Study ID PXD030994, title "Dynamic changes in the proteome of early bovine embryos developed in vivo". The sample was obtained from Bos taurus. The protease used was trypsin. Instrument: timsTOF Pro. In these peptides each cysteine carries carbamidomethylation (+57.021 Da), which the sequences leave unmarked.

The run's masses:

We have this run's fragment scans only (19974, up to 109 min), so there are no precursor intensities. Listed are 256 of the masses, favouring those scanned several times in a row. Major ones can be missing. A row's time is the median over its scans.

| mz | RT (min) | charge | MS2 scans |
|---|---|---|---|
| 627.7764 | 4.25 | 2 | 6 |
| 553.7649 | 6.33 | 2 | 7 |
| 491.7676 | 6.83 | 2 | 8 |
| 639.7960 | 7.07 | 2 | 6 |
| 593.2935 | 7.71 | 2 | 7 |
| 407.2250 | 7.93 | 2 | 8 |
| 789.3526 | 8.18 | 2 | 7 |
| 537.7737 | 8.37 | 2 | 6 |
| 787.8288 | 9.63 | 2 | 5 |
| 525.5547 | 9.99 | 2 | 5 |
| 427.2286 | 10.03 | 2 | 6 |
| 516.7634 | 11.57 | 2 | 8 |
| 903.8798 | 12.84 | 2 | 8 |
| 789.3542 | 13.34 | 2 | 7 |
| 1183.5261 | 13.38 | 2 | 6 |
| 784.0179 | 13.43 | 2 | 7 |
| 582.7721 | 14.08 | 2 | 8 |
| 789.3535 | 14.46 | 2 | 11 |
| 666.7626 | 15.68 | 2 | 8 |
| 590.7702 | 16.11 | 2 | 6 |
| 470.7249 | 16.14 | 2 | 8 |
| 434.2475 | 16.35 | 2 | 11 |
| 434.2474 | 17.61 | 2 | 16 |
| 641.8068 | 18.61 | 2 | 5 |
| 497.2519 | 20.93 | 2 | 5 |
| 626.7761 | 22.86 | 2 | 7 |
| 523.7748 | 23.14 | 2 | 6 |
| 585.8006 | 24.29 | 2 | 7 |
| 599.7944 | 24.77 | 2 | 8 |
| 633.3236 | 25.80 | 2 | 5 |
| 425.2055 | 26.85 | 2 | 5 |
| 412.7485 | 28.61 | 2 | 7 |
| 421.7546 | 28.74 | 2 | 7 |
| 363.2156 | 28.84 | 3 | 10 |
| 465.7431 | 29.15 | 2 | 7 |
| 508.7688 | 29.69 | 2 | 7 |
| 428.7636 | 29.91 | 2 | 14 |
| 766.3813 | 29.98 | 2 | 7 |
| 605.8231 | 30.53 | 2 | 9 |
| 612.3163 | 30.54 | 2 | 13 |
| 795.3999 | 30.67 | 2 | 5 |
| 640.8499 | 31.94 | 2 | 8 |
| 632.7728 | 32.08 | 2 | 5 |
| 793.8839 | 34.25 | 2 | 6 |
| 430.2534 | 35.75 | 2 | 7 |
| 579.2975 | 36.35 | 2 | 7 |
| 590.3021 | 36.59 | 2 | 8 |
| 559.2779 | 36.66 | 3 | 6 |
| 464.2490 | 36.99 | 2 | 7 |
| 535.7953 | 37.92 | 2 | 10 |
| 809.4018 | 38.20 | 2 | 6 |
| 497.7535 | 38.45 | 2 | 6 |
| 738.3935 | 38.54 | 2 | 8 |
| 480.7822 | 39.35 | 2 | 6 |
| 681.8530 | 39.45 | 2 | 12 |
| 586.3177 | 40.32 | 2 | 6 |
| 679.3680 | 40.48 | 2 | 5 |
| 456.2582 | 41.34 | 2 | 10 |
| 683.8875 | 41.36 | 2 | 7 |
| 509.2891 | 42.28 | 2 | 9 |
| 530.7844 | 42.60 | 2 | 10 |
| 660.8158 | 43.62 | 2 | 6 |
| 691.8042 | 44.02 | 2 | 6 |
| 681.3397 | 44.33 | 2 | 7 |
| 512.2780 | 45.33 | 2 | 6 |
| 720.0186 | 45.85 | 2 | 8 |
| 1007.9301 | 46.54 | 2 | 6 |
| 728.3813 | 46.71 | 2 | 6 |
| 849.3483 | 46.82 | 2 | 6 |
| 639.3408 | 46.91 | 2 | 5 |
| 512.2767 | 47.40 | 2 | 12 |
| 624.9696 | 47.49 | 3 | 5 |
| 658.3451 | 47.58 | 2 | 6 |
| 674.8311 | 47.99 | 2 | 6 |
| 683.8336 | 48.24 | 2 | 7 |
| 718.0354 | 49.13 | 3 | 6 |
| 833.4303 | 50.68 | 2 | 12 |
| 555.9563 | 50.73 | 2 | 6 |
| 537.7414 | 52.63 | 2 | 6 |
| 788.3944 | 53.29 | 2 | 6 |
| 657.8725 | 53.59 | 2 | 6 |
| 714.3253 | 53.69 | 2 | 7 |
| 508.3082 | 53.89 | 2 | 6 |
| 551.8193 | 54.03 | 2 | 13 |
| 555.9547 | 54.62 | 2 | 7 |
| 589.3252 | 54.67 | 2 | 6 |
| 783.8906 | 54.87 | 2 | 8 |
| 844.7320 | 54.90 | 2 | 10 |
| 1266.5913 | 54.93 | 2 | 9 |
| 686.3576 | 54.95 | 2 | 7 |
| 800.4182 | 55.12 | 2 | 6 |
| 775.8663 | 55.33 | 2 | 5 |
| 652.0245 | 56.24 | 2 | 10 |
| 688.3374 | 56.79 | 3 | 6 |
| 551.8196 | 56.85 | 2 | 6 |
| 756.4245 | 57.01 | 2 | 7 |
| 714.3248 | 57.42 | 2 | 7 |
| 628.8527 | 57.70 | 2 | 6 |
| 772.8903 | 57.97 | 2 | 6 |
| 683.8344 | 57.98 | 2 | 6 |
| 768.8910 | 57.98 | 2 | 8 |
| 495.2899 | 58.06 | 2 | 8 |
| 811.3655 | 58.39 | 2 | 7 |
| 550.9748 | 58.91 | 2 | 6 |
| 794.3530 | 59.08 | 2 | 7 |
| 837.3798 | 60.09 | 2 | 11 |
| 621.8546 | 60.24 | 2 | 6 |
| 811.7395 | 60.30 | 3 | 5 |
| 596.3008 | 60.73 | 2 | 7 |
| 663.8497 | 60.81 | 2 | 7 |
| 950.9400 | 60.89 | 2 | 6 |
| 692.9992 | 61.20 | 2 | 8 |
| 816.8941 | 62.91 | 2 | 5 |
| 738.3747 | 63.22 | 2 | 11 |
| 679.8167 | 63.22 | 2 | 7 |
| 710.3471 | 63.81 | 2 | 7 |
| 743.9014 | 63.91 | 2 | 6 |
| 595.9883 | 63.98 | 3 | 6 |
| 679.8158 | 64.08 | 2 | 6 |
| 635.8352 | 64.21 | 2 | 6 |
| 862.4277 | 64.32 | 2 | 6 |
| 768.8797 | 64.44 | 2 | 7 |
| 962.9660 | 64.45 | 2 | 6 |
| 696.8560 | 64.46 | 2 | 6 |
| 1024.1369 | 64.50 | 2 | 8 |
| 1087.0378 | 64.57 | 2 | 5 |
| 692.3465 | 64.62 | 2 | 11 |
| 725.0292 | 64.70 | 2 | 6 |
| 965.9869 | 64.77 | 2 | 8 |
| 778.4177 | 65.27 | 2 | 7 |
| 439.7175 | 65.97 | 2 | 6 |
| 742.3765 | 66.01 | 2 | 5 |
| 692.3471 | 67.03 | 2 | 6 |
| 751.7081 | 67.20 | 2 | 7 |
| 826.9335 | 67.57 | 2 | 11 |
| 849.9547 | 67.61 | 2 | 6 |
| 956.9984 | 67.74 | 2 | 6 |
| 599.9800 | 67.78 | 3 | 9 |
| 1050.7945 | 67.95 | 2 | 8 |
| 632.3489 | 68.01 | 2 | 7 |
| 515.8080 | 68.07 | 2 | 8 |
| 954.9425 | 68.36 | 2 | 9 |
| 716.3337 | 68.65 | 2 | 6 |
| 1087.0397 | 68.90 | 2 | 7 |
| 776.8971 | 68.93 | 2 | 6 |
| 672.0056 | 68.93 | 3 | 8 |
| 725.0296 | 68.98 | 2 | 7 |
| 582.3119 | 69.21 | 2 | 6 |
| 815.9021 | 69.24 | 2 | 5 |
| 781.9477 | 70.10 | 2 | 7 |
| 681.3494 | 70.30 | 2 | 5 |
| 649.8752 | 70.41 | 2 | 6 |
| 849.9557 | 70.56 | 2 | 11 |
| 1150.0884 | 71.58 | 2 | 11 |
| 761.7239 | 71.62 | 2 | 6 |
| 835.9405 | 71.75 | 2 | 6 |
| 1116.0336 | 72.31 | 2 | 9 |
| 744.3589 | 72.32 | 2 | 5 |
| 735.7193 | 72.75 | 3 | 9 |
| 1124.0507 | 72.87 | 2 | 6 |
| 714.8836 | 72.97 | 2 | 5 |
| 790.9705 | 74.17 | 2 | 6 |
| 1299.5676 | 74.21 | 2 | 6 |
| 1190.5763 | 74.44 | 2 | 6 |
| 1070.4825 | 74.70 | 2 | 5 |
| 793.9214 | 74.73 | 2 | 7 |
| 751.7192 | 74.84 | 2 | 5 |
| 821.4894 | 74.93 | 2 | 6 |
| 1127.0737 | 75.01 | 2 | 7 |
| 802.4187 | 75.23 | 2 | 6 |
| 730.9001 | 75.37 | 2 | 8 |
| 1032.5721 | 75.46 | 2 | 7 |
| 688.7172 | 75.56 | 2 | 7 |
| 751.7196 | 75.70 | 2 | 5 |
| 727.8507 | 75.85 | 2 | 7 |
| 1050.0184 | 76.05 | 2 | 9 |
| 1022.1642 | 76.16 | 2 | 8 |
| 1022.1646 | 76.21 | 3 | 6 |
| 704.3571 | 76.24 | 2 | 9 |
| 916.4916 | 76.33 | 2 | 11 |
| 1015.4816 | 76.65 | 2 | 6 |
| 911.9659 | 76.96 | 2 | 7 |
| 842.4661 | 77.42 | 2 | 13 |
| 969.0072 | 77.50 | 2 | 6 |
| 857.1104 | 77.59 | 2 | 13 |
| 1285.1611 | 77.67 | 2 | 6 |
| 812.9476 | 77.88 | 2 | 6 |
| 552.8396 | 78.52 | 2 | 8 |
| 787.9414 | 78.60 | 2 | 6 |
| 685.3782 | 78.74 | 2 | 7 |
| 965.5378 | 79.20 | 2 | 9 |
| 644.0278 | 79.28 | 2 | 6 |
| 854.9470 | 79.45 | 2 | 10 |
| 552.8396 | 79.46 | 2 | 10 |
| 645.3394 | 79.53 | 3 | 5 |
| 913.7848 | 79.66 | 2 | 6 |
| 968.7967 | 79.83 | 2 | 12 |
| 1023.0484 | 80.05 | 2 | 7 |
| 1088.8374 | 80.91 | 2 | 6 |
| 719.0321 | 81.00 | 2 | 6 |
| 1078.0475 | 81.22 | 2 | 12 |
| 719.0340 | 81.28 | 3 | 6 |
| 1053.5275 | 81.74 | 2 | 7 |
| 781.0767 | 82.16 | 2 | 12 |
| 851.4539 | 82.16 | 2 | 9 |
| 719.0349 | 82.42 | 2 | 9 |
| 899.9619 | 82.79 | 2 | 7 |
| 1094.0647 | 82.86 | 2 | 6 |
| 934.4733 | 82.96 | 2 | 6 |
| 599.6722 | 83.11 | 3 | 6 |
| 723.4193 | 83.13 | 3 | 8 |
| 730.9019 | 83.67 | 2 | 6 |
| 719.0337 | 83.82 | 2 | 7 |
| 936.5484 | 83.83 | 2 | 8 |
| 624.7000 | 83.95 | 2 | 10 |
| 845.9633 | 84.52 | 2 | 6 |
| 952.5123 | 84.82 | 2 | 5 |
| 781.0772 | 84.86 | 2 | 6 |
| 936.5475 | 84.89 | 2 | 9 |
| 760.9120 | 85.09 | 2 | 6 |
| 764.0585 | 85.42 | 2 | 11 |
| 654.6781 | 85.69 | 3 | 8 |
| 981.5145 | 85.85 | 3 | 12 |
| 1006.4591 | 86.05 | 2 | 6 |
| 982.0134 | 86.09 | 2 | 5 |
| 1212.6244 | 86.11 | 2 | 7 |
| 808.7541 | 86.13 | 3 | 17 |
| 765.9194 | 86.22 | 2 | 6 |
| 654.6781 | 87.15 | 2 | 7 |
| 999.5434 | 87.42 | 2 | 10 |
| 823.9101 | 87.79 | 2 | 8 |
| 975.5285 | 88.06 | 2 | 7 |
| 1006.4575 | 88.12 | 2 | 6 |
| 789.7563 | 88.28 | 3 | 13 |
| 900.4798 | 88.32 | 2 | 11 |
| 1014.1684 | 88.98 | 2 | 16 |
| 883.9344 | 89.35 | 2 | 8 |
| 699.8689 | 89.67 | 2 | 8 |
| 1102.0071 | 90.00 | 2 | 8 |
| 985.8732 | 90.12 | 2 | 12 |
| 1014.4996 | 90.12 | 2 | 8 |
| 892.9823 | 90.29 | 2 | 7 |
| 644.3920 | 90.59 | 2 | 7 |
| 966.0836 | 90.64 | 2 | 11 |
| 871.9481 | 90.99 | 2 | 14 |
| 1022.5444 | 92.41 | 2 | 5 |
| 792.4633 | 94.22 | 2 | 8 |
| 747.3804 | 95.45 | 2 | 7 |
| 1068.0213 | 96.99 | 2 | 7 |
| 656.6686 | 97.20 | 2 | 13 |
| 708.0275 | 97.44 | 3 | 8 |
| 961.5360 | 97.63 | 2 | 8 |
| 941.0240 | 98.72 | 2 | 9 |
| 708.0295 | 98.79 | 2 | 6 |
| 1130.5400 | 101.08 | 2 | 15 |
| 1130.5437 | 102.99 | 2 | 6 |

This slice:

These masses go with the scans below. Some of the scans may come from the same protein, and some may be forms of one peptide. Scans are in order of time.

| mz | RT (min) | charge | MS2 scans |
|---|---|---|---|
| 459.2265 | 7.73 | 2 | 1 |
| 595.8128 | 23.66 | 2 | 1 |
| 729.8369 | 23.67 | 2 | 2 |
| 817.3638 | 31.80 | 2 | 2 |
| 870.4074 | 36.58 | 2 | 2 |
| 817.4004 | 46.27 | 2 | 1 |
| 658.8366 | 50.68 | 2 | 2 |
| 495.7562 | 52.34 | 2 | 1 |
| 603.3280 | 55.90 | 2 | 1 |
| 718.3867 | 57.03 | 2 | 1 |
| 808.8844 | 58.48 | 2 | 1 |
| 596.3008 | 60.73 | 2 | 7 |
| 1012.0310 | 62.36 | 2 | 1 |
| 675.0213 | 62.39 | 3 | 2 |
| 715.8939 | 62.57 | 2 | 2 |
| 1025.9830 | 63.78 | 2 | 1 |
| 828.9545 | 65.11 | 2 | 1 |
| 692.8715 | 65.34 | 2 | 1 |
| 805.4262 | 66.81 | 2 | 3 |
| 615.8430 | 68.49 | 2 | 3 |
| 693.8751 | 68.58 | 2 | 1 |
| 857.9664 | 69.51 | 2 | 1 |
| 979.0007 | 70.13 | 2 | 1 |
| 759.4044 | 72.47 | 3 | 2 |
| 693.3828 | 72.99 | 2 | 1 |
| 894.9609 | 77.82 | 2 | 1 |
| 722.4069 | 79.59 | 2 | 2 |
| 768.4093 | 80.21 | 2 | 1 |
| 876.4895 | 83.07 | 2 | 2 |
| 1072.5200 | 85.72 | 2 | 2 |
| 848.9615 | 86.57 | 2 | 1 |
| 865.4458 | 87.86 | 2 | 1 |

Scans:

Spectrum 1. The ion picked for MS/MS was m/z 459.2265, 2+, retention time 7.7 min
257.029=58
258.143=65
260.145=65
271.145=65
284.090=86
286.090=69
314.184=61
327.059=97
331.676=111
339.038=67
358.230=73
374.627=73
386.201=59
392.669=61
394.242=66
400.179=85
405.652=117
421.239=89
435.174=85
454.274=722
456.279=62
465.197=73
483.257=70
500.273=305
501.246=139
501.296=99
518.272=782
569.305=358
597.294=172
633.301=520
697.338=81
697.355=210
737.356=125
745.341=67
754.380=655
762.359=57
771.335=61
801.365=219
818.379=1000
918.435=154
Peak assignments: 518.27 is y4; 633.30 is y5; 818.38 is y7; 400.18 is b4; 454.27 is y4-CH4SO; 501.25 is y4-NH3; 569.31 is y5-CH4SO; 754.38 is y7-CH4SO; 801.37 is y7-NH3
Leading candidate: VGQDPVM(+15.99)R - probable

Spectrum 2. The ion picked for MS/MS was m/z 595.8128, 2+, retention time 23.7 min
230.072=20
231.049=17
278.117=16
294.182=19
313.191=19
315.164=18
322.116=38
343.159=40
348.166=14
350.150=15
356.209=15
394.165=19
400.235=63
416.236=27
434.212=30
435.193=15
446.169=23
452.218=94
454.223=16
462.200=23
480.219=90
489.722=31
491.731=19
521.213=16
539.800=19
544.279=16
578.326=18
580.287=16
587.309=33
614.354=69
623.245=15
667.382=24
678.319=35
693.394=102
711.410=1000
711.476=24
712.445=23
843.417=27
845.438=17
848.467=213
Peak assignments: 400.24 is y4; 614.35 is y6; 711.41 is y7; 356.21 is y7^2+; 848.47 is y8; 230.07 is b2; 343.16 is b3; 480.22 is b4; 678.32 is b6; 693.39 is y7-H2O; 462.20 is b4-H2O; 315.16 is a3; 587.31 is prec-NH3^2+
Leading candidate: NDLHPTLPAGR - confident

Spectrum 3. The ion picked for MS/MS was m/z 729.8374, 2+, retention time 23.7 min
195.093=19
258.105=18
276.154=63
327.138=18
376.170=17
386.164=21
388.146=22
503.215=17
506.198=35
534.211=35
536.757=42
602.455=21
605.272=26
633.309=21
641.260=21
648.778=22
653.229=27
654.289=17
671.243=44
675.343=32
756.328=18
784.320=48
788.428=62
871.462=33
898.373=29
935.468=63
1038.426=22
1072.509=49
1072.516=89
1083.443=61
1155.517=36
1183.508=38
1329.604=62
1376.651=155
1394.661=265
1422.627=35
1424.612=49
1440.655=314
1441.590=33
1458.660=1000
Peak assignments: 276.15 is y2; 675.34 is y5; 788.43 is y6; 935.47 is y7; 1072.52 is y8; 536.76 is y8^2+; 1329.60 is y10; 258.11 is b2; 671.24 is b5; 784.32 is b6; 898.37 is b7; 1183.51 is b9; 871.46 is y7-CH4SO; 506.20 is b4-H2O; 653.23 is b5-H2O; 534.21 is b8-NH3^2+; 756.33 is a6; 1155.52 is a9; 1458.66 is prec
Leading candidate: EQEHM(+15.99)INWVEK - confident

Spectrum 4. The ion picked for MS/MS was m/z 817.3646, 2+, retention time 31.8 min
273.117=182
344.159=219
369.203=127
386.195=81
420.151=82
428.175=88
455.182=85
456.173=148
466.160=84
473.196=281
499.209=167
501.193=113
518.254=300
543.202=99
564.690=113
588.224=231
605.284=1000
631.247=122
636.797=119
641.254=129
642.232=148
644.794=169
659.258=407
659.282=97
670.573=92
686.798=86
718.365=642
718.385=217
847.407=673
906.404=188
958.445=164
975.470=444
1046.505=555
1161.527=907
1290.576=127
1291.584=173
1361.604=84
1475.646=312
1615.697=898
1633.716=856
Peak assignments: 518.25 is y4; 605.28 is y5; 718.37 is y6; 847.41 is y7; 975.47 is y8; 1046.51 is y9; 1161.53 is y10; 1290.58 is y11; 1361.60 is y12; 1475.65 is y13; 273.12 is b3; 344.16 is b4; 473.20 is b5; 588.22 is b6; 659.26 is b7; 386.20 is y3-NH3; 958.45 is y8-NH3; 455.18 is b5-H2O; 456.17 is b5-NH3; 641.25 is b7-H2O; 642.23 is b7-NH3; 1633.72 is prec; 1291.58 is y11 iso1
Leading candidate: SANAEDAQELSDVER - confident

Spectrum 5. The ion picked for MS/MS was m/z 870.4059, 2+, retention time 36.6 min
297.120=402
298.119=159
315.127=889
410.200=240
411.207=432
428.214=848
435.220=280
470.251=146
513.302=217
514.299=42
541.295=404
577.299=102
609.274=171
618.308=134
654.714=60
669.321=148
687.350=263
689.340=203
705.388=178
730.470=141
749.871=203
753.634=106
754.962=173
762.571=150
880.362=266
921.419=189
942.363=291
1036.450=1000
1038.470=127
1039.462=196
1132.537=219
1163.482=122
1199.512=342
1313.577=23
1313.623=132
Peak assignments: 435.22 is y4; 609.27 is y6; 921.42 is y9; 1036.45 is y10; 1199.51 is y11; 315.13 is b3; 428.21 is b4; 541.30 is b5; 297.12 is b3-H2O; 410.20 is b4-H2O; 513.30 is a5
Leading candidate: ENALLYDPQSSSSSNK - probable

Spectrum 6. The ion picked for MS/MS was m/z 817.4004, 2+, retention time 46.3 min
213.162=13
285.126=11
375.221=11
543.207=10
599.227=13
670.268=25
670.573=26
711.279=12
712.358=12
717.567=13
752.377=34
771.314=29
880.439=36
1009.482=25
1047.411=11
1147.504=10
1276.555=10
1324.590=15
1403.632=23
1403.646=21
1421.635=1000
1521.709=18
Peak assignments: 375.22 is y3; 752.38 is y6; 880.44 is y7; 1009.48 is y8; 1324.59 is y11; 1421.64 is y12; 213.16 is b2; 1403.63 is y12-H2O; 670.27 is int(PGEEEQ)
Leading candidate: LVPGEEEQTFEVEK - probable

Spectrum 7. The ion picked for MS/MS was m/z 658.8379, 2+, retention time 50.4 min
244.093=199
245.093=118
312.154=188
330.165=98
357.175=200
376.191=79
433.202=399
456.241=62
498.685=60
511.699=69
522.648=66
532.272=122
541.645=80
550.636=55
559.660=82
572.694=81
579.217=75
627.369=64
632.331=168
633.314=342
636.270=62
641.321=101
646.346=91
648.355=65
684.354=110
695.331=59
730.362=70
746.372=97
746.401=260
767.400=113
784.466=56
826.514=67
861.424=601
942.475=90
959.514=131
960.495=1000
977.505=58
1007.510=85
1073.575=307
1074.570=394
Peak assignments: none
Leading candidate: unidentified

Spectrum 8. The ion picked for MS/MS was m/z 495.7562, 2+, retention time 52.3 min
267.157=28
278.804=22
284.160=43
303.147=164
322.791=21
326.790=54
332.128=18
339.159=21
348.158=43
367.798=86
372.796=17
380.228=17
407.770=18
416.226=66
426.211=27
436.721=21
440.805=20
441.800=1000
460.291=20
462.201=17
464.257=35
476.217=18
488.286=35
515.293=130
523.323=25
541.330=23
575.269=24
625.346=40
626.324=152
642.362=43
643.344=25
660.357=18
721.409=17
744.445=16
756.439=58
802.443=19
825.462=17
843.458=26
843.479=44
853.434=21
Peak assignments: 643.34 is y5; 756.44 is y6; 843.48 is y7; 348.16 is b3; 625.35 is y5-H2O; 626.32 is y5-NH3; 825.46 is y7-H2O; 284.16 is b3-CH4SO
Leading candidate: M(+15.99)SLKNEPR - probable

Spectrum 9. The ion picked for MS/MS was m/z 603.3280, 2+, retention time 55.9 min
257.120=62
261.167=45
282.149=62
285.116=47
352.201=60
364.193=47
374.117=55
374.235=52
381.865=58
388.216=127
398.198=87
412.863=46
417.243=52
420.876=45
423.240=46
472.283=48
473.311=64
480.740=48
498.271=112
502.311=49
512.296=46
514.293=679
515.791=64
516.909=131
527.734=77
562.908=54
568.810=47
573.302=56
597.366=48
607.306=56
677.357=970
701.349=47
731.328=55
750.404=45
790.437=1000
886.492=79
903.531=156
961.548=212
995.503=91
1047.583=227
Peak assignments: 417.24 is y3; 514.29 is y4; 677.36 is y5; 790.44 is y6; 903.53 is y7; 1047.58 is y9; 886.49 is y7-NH3; 515.79 is y9-NH3^2+; 285.12 is b4-H2O; 398.20 is b5-H2O
Leading candidate: ASSGLLYPLER - confident

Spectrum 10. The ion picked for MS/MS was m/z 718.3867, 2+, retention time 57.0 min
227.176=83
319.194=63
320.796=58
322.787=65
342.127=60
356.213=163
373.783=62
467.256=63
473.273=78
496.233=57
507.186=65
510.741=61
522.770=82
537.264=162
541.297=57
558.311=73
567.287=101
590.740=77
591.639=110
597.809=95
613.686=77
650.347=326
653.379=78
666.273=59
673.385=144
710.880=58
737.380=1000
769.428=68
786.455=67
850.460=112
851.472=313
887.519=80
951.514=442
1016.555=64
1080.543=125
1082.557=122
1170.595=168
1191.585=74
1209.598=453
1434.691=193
Peak assignments: 319.19 is y3; 537.26 is y5; 650.35 is y6; 737.38 is y7; 850.46 is y8; 951.51 is y9; 1080.54 is y10; 1209.60 is y11; 227.18 is b2; 356.21 is b3; 673.39 is y7-CH4SO; 467.26 is y9-H2O^2+; 1016.56 is y10-CH4SO; 1191.59 is y11-H2O; 1170.60 is b11-H2O
Leading candidate: LIEETISIAM(+15.99)ATK - confident

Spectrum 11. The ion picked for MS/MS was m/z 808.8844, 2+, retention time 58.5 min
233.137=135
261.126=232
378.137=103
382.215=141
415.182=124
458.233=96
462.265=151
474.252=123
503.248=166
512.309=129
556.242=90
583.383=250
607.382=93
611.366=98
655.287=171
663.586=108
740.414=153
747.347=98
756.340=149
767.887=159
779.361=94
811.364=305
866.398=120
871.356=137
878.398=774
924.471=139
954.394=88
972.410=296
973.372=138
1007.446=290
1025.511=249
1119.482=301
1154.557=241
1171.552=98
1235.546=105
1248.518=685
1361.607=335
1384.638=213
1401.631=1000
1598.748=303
Peak assignments: 607.38 is y5; 924.47 is y8; 1025.51 is y9; 1154.56 is y10; 1384.64 is y12-H2O
Leading candidate: TITM(+15.99)ETSDDLLFSK - probable

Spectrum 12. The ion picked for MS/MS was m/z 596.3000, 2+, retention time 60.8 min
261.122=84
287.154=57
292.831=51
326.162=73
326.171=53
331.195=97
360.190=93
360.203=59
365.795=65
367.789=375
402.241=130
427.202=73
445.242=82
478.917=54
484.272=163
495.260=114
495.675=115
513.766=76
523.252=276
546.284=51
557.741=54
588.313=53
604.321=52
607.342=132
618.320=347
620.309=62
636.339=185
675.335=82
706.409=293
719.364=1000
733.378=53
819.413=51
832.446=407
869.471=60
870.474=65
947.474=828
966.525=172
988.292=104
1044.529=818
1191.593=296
Peak assignments: 402.24 is y3; 618.32 is y5; 719.36 is y6; 360.19 is y6^2+; 832.45 is y7; 947.47 is y8; 1044.53 is y9; 513.77 is y9-H2O^2+; 1191.59 is prec; 326.17 is int(PDL)
Leading candidate: FPDLTSELNR - confident

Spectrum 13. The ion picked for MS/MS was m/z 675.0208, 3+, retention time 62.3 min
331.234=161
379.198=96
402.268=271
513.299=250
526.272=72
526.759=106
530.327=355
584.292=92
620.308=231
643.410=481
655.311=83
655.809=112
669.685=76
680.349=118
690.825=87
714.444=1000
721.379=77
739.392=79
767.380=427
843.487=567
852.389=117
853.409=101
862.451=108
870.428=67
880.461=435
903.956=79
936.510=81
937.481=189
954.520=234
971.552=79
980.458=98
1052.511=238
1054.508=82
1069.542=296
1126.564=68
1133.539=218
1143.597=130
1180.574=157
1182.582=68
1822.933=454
Peak assignments: 331.23 is y3; 402.27 is y4; 530.33 is y5; 643.41 is y6; 714.44 is y7; 843.49 is y8; 971.55 is y9; 1143.60 is y11; 1822.93 is y17; 620.31 is b6; 767.38 is b7; 880.46 is b8; 937.48 is b9; 1052.51 is b10; 526.76 is b10^2+; 1180.57 is b11; 655.31 is b12^2+; 690.83 is b13^2+; 513.30 is y5-NH3; 954.52 is y9-NH3; 1069.54 is y10-NH3; 1126.56 is y11-NH3; 862.45 is b8-H2O; 526.27 is int(HQFL); 680.35 is int(PHQFLG); 655.81 is b12^2+ iso1
Leading candidate: TVGPHQFLGDQEAIQAAIK - confident

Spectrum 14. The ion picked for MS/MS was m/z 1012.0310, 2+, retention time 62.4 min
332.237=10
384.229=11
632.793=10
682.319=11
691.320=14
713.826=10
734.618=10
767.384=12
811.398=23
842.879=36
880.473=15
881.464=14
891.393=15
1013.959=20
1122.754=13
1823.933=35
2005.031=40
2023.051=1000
Peak assignments: 767.38 is b7; 880.47 is b8; 811.40 is b15^2+; 682.32 is b13-NH3^2+; 2023.05 is prec
Leading candidate: TVGPHQFLGDQEAIQAAIK - possible

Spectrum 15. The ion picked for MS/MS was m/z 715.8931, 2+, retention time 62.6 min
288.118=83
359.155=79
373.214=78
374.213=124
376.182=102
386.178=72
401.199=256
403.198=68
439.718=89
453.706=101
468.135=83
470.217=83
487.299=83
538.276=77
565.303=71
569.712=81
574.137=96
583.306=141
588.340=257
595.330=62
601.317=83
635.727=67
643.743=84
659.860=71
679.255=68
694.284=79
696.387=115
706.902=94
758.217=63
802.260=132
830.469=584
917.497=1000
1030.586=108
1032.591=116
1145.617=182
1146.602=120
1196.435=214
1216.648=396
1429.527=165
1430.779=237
Peak assignments: 374.21 is y3; 487.30 is y4; 588.34 is y5; 830.47 is y7; 917.50 is y8; 1030.59 is y9; 1145.62 is y10; 1216.65 is y11; 401.20 is b4; 601.32 is b6; 583.31 is b6-H2O; 696.39 is b7-H2O; 1430.78 is prec; 288.12 is int(TAD)
Leading candidate: ITADLSIETLQAR - confident

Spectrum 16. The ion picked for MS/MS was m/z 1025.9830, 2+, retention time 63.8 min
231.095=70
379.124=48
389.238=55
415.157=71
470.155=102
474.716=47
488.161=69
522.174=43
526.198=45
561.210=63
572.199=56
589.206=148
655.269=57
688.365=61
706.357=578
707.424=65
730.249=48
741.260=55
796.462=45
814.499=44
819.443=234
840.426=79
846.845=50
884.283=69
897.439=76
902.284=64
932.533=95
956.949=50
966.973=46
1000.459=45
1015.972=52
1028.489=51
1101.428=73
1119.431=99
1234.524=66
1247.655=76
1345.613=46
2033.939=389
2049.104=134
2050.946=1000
Peak assignments: 389.24 is y3; 706.36 is y6; 819.44 is y7; 932.53 is y8; 1247.66 is y11; 488.16 is b4; 589.21 is b5; 1119.43 is b10; 1345.61 is b12; 470.16 is b4-H2O; 902.28 is b8-NH3; 1101.43 is b10-H2O; 231.10 is a2; 561.21 is a5; 2050.95 is prec
Leading candidate: EENDTTNDSLIISETELK - probable

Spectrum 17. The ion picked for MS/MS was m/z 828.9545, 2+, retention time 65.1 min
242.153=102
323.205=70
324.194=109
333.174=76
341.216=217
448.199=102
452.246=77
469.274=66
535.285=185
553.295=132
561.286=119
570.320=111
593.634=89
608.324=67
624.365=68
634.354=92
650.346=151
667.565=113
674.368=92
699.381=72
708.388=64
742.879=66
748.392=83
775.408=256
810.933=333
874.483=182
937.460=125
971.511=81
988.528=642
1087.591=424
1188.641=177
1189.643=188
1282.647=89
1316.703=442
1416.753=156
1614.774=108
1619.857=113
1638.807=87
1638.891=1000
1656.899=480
Peak assignments: 333.17 is y3; 448.20 is y4; 561.29 is y5; 674.37 is y6; 775.41 is y7; 874.48 is y8; 988.53 is y9; 1087.59 is y10; 1188.64 is y11; 1316.70 is y12; 708.39 is y13^2+; 242.15 is b2; 341.22 is b3; 469.27 is b4; 570.32 is b5; 971.51 is y9-NH3; 650.35 is y12-NH3^2+; 699.38 is y13-H2O^2+; 323.21 is b3-H2O; 324.19 is b3-NH3; 452.25 is b4-NH3; 553.30 is b5-NH3; 1656.90 is prec; 1189.64 is y11 iso1
Leading candidate: QLVQTVNVTIIDGEK - confident

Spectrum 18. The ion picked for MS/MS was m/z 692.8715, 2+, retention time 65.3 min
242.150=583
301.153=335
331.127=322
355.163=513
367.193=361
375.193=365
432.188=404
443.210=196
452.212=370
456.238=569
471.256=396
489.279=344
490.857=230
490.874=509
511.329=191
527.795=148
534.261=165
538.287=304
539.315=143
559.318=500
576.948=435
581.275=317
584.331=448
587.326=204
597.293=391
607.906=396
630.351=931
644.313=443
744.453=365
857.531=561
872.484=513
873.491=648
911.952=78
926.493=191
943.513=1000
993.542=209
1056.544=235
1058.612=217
Peak assignments: 375.19 is y3; 559.32 is y5; 630.35 is y6; 872.48 is y8; 943.51 is y9; 471.26 is y4-NH3; 926.49 is y9-NH3; 584.33 is y11-NH3^2+; 993.54 is b10-NH3; 301.15 is a3
Leading candidate: AEQLAELAALEAR - probable

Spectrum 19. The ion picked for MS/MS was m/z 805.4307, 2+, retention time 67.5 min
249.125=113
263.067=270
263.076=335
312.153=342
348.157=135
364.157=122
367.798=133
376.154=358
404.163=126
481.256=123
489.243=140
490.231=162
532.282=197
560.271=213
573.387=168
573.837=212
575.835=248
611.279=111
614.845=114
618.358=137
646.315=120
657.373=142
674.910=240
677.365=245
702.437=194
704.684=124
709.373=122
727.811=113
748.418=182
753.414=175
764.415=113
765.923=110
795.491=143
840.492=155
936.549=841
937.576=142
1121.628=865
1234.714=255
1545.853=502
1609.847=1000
Peak assignments: 573.39 is y5; 702.44 is y6; 936.55 is y8; 1121.63 is y10; 1234.71 is y11; 263.07 is b2; 376.15 is b3; 489.24 is b4; 560.27 is b5; 312.15 is b3-CH4SO; 348.16 is a3; 532.28 is a5; 1609.85 is prec; 677.37 is int(PHELSL)
Leading candidate: DM(+15.99)LLANPHELSLLK - confident

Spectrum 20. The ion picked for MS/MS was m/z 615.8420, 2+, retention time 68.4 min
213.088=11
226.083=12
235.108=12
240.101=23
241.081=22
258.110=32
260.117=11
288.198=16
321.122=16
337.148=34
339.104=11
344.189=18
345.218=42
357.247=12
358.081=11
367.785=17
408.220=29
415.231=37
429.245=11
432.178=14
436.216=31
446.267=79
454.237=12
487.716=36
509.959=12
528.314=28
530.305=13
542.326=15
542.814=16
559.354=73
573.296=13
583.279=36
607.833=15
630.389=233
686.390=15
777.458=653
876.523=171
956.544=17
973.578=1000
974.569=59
Peak assignments: 288.20 is y2; 345.22 is y3; 446.27 is y4; 559.35 is y5; 630.39 is y6; 777.46 is y7; 876.52 is y8; 973.58 is y9; 258.11 is b2; 454.24 is b4; 429.25 is y4-NH3; 542.33 is y5-NH3; 956.54 is y9-NH3; 542.81 is y10-NH3^2+; 240.10 is b2-H2O; 241.08 is b2-NH3; 337.15 is b3-H2O; 436.22 is b4-H2O; 583.28 is b5-H2O; 415.23 is int(PVFA); 528.31 is int(PVFAL)
Leading candidate: EQPVFALTGLR - confident

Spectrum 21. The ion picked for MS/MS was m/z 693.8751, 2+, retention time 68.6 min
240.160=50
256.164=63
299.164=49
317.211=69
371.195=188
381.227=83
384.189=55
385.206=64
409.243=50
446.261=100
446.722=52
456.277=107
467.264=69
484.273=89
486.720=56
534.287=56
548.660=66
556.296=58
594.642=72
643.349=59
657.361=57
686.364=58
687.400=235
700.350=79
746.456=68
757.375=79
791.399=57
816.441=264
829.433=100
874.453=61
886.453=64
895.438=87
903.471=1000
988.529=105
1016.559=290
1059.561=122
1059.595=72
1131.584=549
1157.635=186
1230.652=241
Peak assignments: 446.26 is y4; 687.40 is y6; 816.44 is y7; 903.47 is y8; 1016.56 is y9; 1131.58 is y10; 1230.65 is y11; 256.16 is b3; 371.20 is b4; 484.27 is b5; 700.35 is b7; 886.45 is y8-NH3; 456.28 is a5
Leading candidate: GVVDISELQEGLK - confident

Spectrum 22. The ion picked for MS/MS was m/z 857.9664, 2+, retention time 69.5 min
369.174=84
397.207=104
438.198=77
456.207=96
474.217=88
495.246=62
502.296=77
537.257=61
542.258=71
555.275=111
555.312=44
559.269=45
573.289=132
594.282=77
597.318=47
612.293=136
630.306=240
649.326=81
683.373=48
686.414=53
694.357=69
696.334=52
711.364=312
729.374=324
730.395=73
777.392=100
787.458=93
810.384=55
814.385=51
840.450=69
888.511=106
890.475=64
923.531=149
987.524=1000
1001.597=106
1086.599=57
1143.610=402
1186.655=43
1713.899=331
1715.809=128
Peak assignments: 502.30 is y4; 686.41 is y6; 787.46 is y7; 888.51 is y8; 1001.60 is y9; 397.21 is b4-H2O; 696.33 is b7-H2O
Leading candidate: IDSVNGQITTIAVLDR - probable
Apparently also in the isolation window: EVASSVGVPLQDLM(+15.99)VR/2 at m/z 858.45, with 474.22 is b5; 630.31 is b7; 649.33 is y5; 729.37 is b8; 777.39 is y6; 890.48 is y7; 987.52 is y8; 1086.60 is y9; 1143.61 is y10

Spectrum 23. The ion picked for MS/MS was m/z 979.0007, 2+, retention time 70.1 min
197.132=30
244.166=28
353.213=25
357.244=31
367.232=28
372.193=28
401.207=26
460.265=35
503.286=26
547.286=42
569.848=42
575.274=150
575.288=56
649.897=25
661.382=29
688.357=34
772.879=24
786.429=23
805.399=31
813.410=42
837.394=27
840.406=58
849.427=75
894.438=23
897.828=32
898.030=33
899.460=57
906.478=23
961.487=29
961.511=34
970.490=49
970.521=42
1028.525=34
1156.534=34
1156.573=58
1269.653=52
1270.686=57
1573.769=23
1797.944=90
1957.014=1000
Peak assignments: 244.17 is y2; 357.24 is y3; 899.46 is y7; 1028.53 is y8; 1156.57 is y9; 1269.65 is y10; 813.41 is y13^2+; 575.29 is b5; 688.36 is b6; 840.41 is y14-NH3^2+; 547.29 is a5; 970.49 is prec-NH3^2+; 1957.01 is prec
Leading candidate: FLANEILQENYQHLPK - probable

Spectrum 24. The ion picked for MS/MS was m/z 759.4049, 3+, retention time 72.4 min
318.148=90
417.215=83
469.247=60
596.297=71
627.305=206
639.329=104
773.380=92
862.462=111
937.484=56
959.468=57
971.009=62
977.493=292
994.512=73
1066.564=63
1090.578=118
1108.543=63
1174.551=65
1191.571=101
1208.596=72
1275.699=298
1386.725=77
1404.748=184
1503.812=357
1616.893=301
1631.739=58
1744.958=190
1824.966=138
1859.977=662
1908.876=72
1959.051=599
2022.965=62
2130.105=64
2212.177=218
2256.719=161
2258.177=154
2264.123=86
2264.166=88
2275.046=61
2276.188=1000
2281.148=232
Peak assignments: 627.31 is y5; 1275.70 is y12; 1404.75 is y13; 1503.81 is y14; 1616.89 is y15; 1744.96 is y16; 1859.98 is y17; 1959.05 is y18; 318.15 is b3; 417.22 is b4; 773.38 is b7; 1386.73 is y13-H2O; 2276.19 is prec
Leading candidate: M(+15.99)GLVDQLVEPLGPGVKPPEER - probable

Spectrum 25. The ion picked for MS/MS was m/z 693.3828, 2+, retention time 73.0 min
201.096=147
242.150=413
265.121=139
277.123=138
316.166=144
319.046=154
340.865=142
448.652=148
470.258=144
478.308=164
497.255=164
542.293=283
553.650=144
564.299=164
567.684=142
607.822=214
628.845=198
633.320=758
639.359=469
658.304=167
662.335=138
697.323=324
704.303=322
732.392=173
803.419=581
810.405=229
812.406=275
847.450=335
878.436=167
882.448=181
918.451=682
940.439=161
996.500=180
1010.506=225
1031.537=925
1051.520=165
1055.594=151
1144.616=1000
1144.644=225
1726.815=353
Peak assignments: 633.32 is y5; 732.39 is y6; 803.42 is y7; 918.45 is y8; 1031.54 is y9; 1144.62 is y10; 242.15 is b2; 564.30 is y10-NH3^2+; 470.26 is int(QILD)
Leading candidate: LQILDAVSLEER - confident

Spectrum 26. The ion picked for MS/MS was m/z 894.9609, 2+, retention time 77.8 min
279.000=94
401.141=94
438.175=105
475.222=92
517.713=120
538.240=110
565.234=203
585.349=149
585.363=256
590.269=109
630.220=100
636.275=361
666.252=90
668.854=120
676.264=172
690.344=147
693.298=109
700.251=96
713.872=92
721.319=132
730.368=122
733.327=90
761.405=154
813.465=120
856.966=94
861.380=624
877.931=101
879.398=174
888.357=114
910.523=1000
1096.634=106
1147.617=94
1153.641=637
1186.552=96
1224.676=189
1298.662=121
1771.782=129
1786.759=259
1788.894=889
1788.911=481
Peak assignments: 585.36 is y5; 813.47 is y7; 910.52 is y8; 1096.63 is y10; 1153.64 is y11; 1224.68 is y12; 565.23 is b4; 636.28 is b5; 693.30 is b6; 879.40 is b8; 761.41 is y14-NH3^2+; 676.26 is b6-NH3; 861.38 is b8-H2O; 1186.55 is b11-H2O; 1788.91 is prec
Leading candidate: YSQWAGSVPDLPEVIK - probable

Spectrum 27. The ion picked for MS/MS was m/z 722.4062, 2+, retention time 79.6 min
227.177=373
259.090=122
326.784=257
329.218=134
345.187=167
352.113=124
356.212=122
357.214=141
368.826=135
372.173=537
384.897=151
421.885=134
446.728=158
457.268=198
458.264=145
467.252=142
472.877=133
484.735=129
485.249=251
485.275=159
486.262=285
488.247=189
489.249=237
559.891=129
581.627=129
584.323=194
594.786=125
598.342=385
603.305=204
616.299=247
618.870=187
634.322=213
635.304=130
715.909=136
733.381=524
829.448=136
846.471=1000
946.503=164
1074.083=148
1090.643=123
Peak assignments: 634.32 is y5; 733.38 is y6; 846.47 is y7; 227.18 is b2; 356.21 is b3; 598.34 is b5; 488.25 is y4-NH3; 616.30 is y5-H2O; 829.45 is y7-NH3; 467.25 is b4-H2O; 372.17 is int(LEE)
Leading candidate: ILEEIIVENFPK - possible; alternatively ILEEILVENFPK - unlikely
The I/L forms fit the peaks equally well.

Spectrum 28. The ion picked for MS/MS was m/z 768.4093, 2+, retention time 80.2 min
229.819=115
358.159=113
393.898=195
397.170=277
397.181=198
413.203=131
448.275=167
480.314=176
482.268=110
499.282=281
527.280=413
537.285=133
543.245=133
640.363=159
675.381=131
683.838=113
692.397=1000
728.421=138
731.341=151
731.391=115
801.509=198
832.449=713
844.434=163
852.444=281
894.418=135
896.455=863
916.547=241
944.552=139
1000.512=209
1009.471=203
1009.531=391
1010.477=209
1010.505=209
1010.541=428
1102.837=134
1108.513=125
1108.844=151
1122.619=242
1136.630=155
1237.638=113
Peak assignments: 448.28 is y4; 692.40 is y6; 896.46 is y8; 1009.53 is y9; 1122.62 is y10; 1237.64 is y11; 527.28 is b5; 640.36 is b6; 844.43 is b8; 832.45 is y8-CH4SO; 731.39 is y13-NH3^2+; 397.17 is b4-NH3; 499.28 is a5; 1010.54 is y9 iso1
Leading candidate: GQLDLLGM(+15.99)PFTSLK - probable

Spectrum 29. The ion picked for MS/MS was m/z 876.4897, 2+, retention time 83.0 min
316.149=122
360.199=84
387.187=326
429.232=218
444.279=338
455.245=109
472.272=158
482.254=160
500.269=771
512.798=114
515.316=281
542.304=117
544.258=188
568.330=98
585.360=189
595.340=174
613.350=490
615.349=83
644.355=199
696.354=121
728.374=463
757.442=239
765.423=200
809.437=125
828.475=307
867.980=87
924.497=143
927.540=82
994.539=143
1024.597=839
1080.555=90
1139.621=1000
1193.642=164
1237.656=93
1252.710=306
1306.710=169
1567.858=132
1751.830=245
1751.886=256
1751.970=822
Peak assignments: 444.28 is y4; 515.32 is y5; 644.36 is y6; 757.44 is y7; 828.48 is y8; 927.54 is y9; 1024.60 is y10; 512.80 is y10^2+; 1139.62 is y11; 1252.71 is y12; 1567.86 is y15; 387.19 is b4; 500.27 is b5; 613.35 is b6; 728.37 is b7; 924.50 is b9; 1237.66 is b12; 482.25 is b5-H2O; 595.34 is b6-H2O; 472.27 is a5; 585.36 is a6; 867.98 is prec-NH3^2+; 1751.97 is prec; 316.15 is int(SDL); 429.23 is int(SDLI)
Leading candidate: LASDLIDPVALEAPLSK - confident

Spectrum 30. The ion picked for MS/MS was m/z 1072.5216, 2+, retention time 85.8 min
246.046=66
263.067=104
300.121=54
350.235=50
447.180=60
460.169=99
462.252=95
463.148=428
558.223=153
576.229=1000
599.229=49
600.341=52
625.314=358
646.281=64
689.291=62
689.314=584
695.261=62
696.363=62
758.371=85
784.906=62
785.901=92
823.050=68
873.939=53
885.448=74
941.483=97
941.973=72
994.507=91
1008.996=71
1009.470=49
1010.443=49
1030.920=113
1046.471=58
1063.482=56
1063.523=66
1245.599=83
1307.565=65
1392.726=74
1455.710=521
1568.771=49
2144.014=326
Peak assignments: 462.25 is y4; 625.31 is y5; 1455.71 is y12; 784.91 is y13^2+; 941.48 is y16^2+; 263.07 is b2; 463.15 is b4; 576.23 is b5; 689.31 is b6; 1307.57 is b11; 558.22 is b5-H2O; 1063.52 is prec-H2O^2+; 2144.01 is prec
Leading candidate: DM(+15.99)EALLPLMNM(+31.99)VIYSIDK - unlikely; alternatively DM(+15.99)EALLPLM(+31.99)NMVIYSIDK - unlikely
Same sequence; the site is what is uncertain.

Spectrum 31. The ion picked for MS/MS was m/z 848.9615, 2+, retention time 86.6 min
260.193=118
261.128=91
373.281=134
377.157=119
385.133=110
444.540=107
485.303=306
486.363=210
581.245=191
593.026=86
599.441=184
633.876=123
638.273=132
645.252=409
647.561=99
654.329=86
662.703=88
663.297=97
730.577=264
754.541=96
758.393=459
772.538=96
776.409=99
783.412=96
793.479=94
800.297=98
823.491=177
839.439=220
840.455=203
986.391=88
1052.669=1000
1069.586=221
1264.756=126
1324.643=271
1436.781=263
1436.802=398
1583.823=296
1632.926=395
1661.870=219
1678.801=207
Peak assignments: 260.19 is y2; 373.28 is y3; 486.36 is y4; 599.44 is y5; 1052.67 is y9; 1264.76 is y11; 1436.80 is y13; 1583.82 is y14; 261.13 is b2; 645.25 is b6; 1324.64 is b12; 783.41 is y14-H2O^2+; 840.46 is prec-NH3^2+; 385.13 is int(DGPD)
Leading candidate: IM(+15.99)DGPDPENIILILK - confident

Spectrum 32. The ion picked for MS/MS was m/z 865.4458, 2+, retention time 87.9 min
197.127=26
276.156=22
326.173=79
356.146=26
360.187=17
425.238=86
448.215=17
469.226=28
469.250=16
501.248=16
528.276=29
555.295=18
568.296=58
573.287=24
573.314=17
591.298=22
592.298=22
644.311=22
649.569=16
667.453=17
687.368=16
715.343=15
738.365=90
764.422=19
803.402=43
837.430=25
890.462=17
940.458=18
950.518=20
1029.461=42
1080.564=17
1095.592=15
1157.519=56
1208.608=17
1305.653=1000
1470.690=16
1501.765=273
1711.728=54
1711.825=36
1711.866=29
Peak assignments: 276.16 is y2; 591.30 is y5; 738.37 is y6; 837.43 is y7; 950.52 is y8; 1208.61 is y10; 1305.65 is y11; 1501.77 is y13; 326.17 is b3; 425.24 is b4; 573.29 is y5-H2O; 197.13 is int(PV); 356.15 is int(PEE); 469.23 is int(PEEL); 568.30 is int(PEELV)
Leading candidate: DIPVPEELVFTVDEK - confident

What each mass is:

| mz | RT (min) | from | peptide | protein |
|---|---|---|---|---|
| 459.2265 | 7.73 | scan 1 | VGQDPVM(+15.99)R | SSBP1 |
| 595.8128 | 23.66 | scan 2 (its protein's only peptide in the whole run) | NDLHPTLPAGR | TMEM30A (rests on one peptide) |
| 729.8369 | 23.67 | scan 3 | EQEHM(+15.99)INWVEK | ATP5PB |
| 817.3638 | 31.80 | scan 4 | SANAEDAQELSDVER | S100A14 |
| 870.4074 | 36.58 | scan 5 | ENALLYDPQSSSSSNK | ANPEP |
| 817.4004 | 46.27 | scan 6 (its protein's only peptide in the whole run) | LVPGEEEQTFEVEK | PLAT (rests on one peptide) |
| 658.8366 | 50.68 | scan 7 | not assigned | - |
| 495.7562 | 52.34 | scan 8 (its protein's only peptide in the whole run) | M(+15.99)SLKNEPR | PLD1 (rests on one peptide) |
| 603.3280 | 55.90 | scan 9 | ASSGLLYPLER | SSRP1 |
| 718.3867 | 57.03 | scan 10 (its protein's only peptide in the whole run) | LIEETISIAM(+15.99)ATK | GOSR1 (rests on one peptide) |
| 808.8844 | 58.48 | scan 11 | TITM(+15.99)ETSDDLLFSK | DNAJC13 |
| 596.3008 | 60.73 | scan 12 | FPDLTSELNR | MSH6 |
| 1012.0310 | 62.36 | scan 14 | TVGPHQFLGDQEAIQAAIK (uncertain) | BPGM, if the peptide is right |
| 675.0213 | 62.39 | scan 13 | TVGPHQFLGDQEAIQAAIK | BPGM |
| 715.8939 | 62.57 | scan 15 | ITADLSIETLQAR | Transposase (Q1L836) |
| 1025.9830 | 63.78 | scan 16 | EENDTTNDSLIISETELK | RIF1 |
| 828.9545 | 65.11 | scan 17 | QLVQTVNVTIIDGEK | AKAP12 |
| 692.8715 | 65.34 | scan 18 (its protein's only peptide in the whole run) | AEQLAELAALEAR | B3GNT6 (rests on one peptide) |
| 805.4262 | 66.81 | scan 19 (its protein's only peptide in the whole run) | DM(+15.99)LLANPHELSLLK | DDI2 (rests on one peptide) |
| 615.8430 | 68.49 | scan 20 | EQPVFALTGLR | AGK |
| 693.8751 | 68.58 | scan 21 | GVVDISELQEGLK | SLC25A24 |
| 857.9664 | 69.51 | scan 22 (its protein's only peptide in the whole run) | IDSVNGQITTIAVLDR | CDH2 (rests on one peptide) |
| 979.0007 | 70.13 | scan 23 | FLANEILQENYQHLPK | WEE2 |
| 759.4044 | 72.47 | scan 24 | M(+15.99)GLVDQLVEPLGPGVKPPEER | HADHA |
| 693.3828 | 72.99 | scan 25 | LQILDAVSLEER | LONP2 |
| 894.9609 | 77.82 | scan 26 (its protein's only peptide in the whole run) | YSQWAGSVPDLPEVIK | C7 (rests on one peptide) |
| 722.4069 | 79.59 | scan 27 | ILEEIIVENFPK (I or L uncertain) | Transposase (Q1L836) |
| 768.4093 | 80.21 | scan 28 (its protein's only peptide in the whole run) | GQLDLLGM(+15.99)PFTSLK | CHTF18 (rests on one peptide) |
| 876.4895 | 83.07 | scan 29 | LASDLIDPVALEAPLSK | RIF1 |
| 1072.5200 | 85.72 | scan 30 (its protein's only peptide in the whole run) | DM(+15.99)EALLPLMNM(+31.99)VIYSIDK (only a guess) | CCDC47, if the peptide is right (rests on one peptide) |
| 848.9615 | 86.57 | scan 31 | IM(+15.99)DGPDPENIILILK | DNAJC13 |
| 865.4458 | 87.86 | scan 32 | DIPVPEELVFTVDEK | CROT |

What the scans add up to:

- Scans 11 and 31: 2 peptides of DnaJ heat shock protein family (Hsp40) member C13 (DNAJC13, A0AAA9SZH0). These scans cover residues 1419-1433 and 1460-1473 of its 2302 residues.
- Scans 15 and 27: 2 peptides of Transposase (Q1L836). These scans cover residues 164-175 and 236-248 of its 308 residues.
- Scans 16 and 29: 2 peptides of Telomere-associated protein RIF1 (RIF1, E1BCK1). These scans cover residues 1871-1888 and 2467-2483 of its 2540 residues.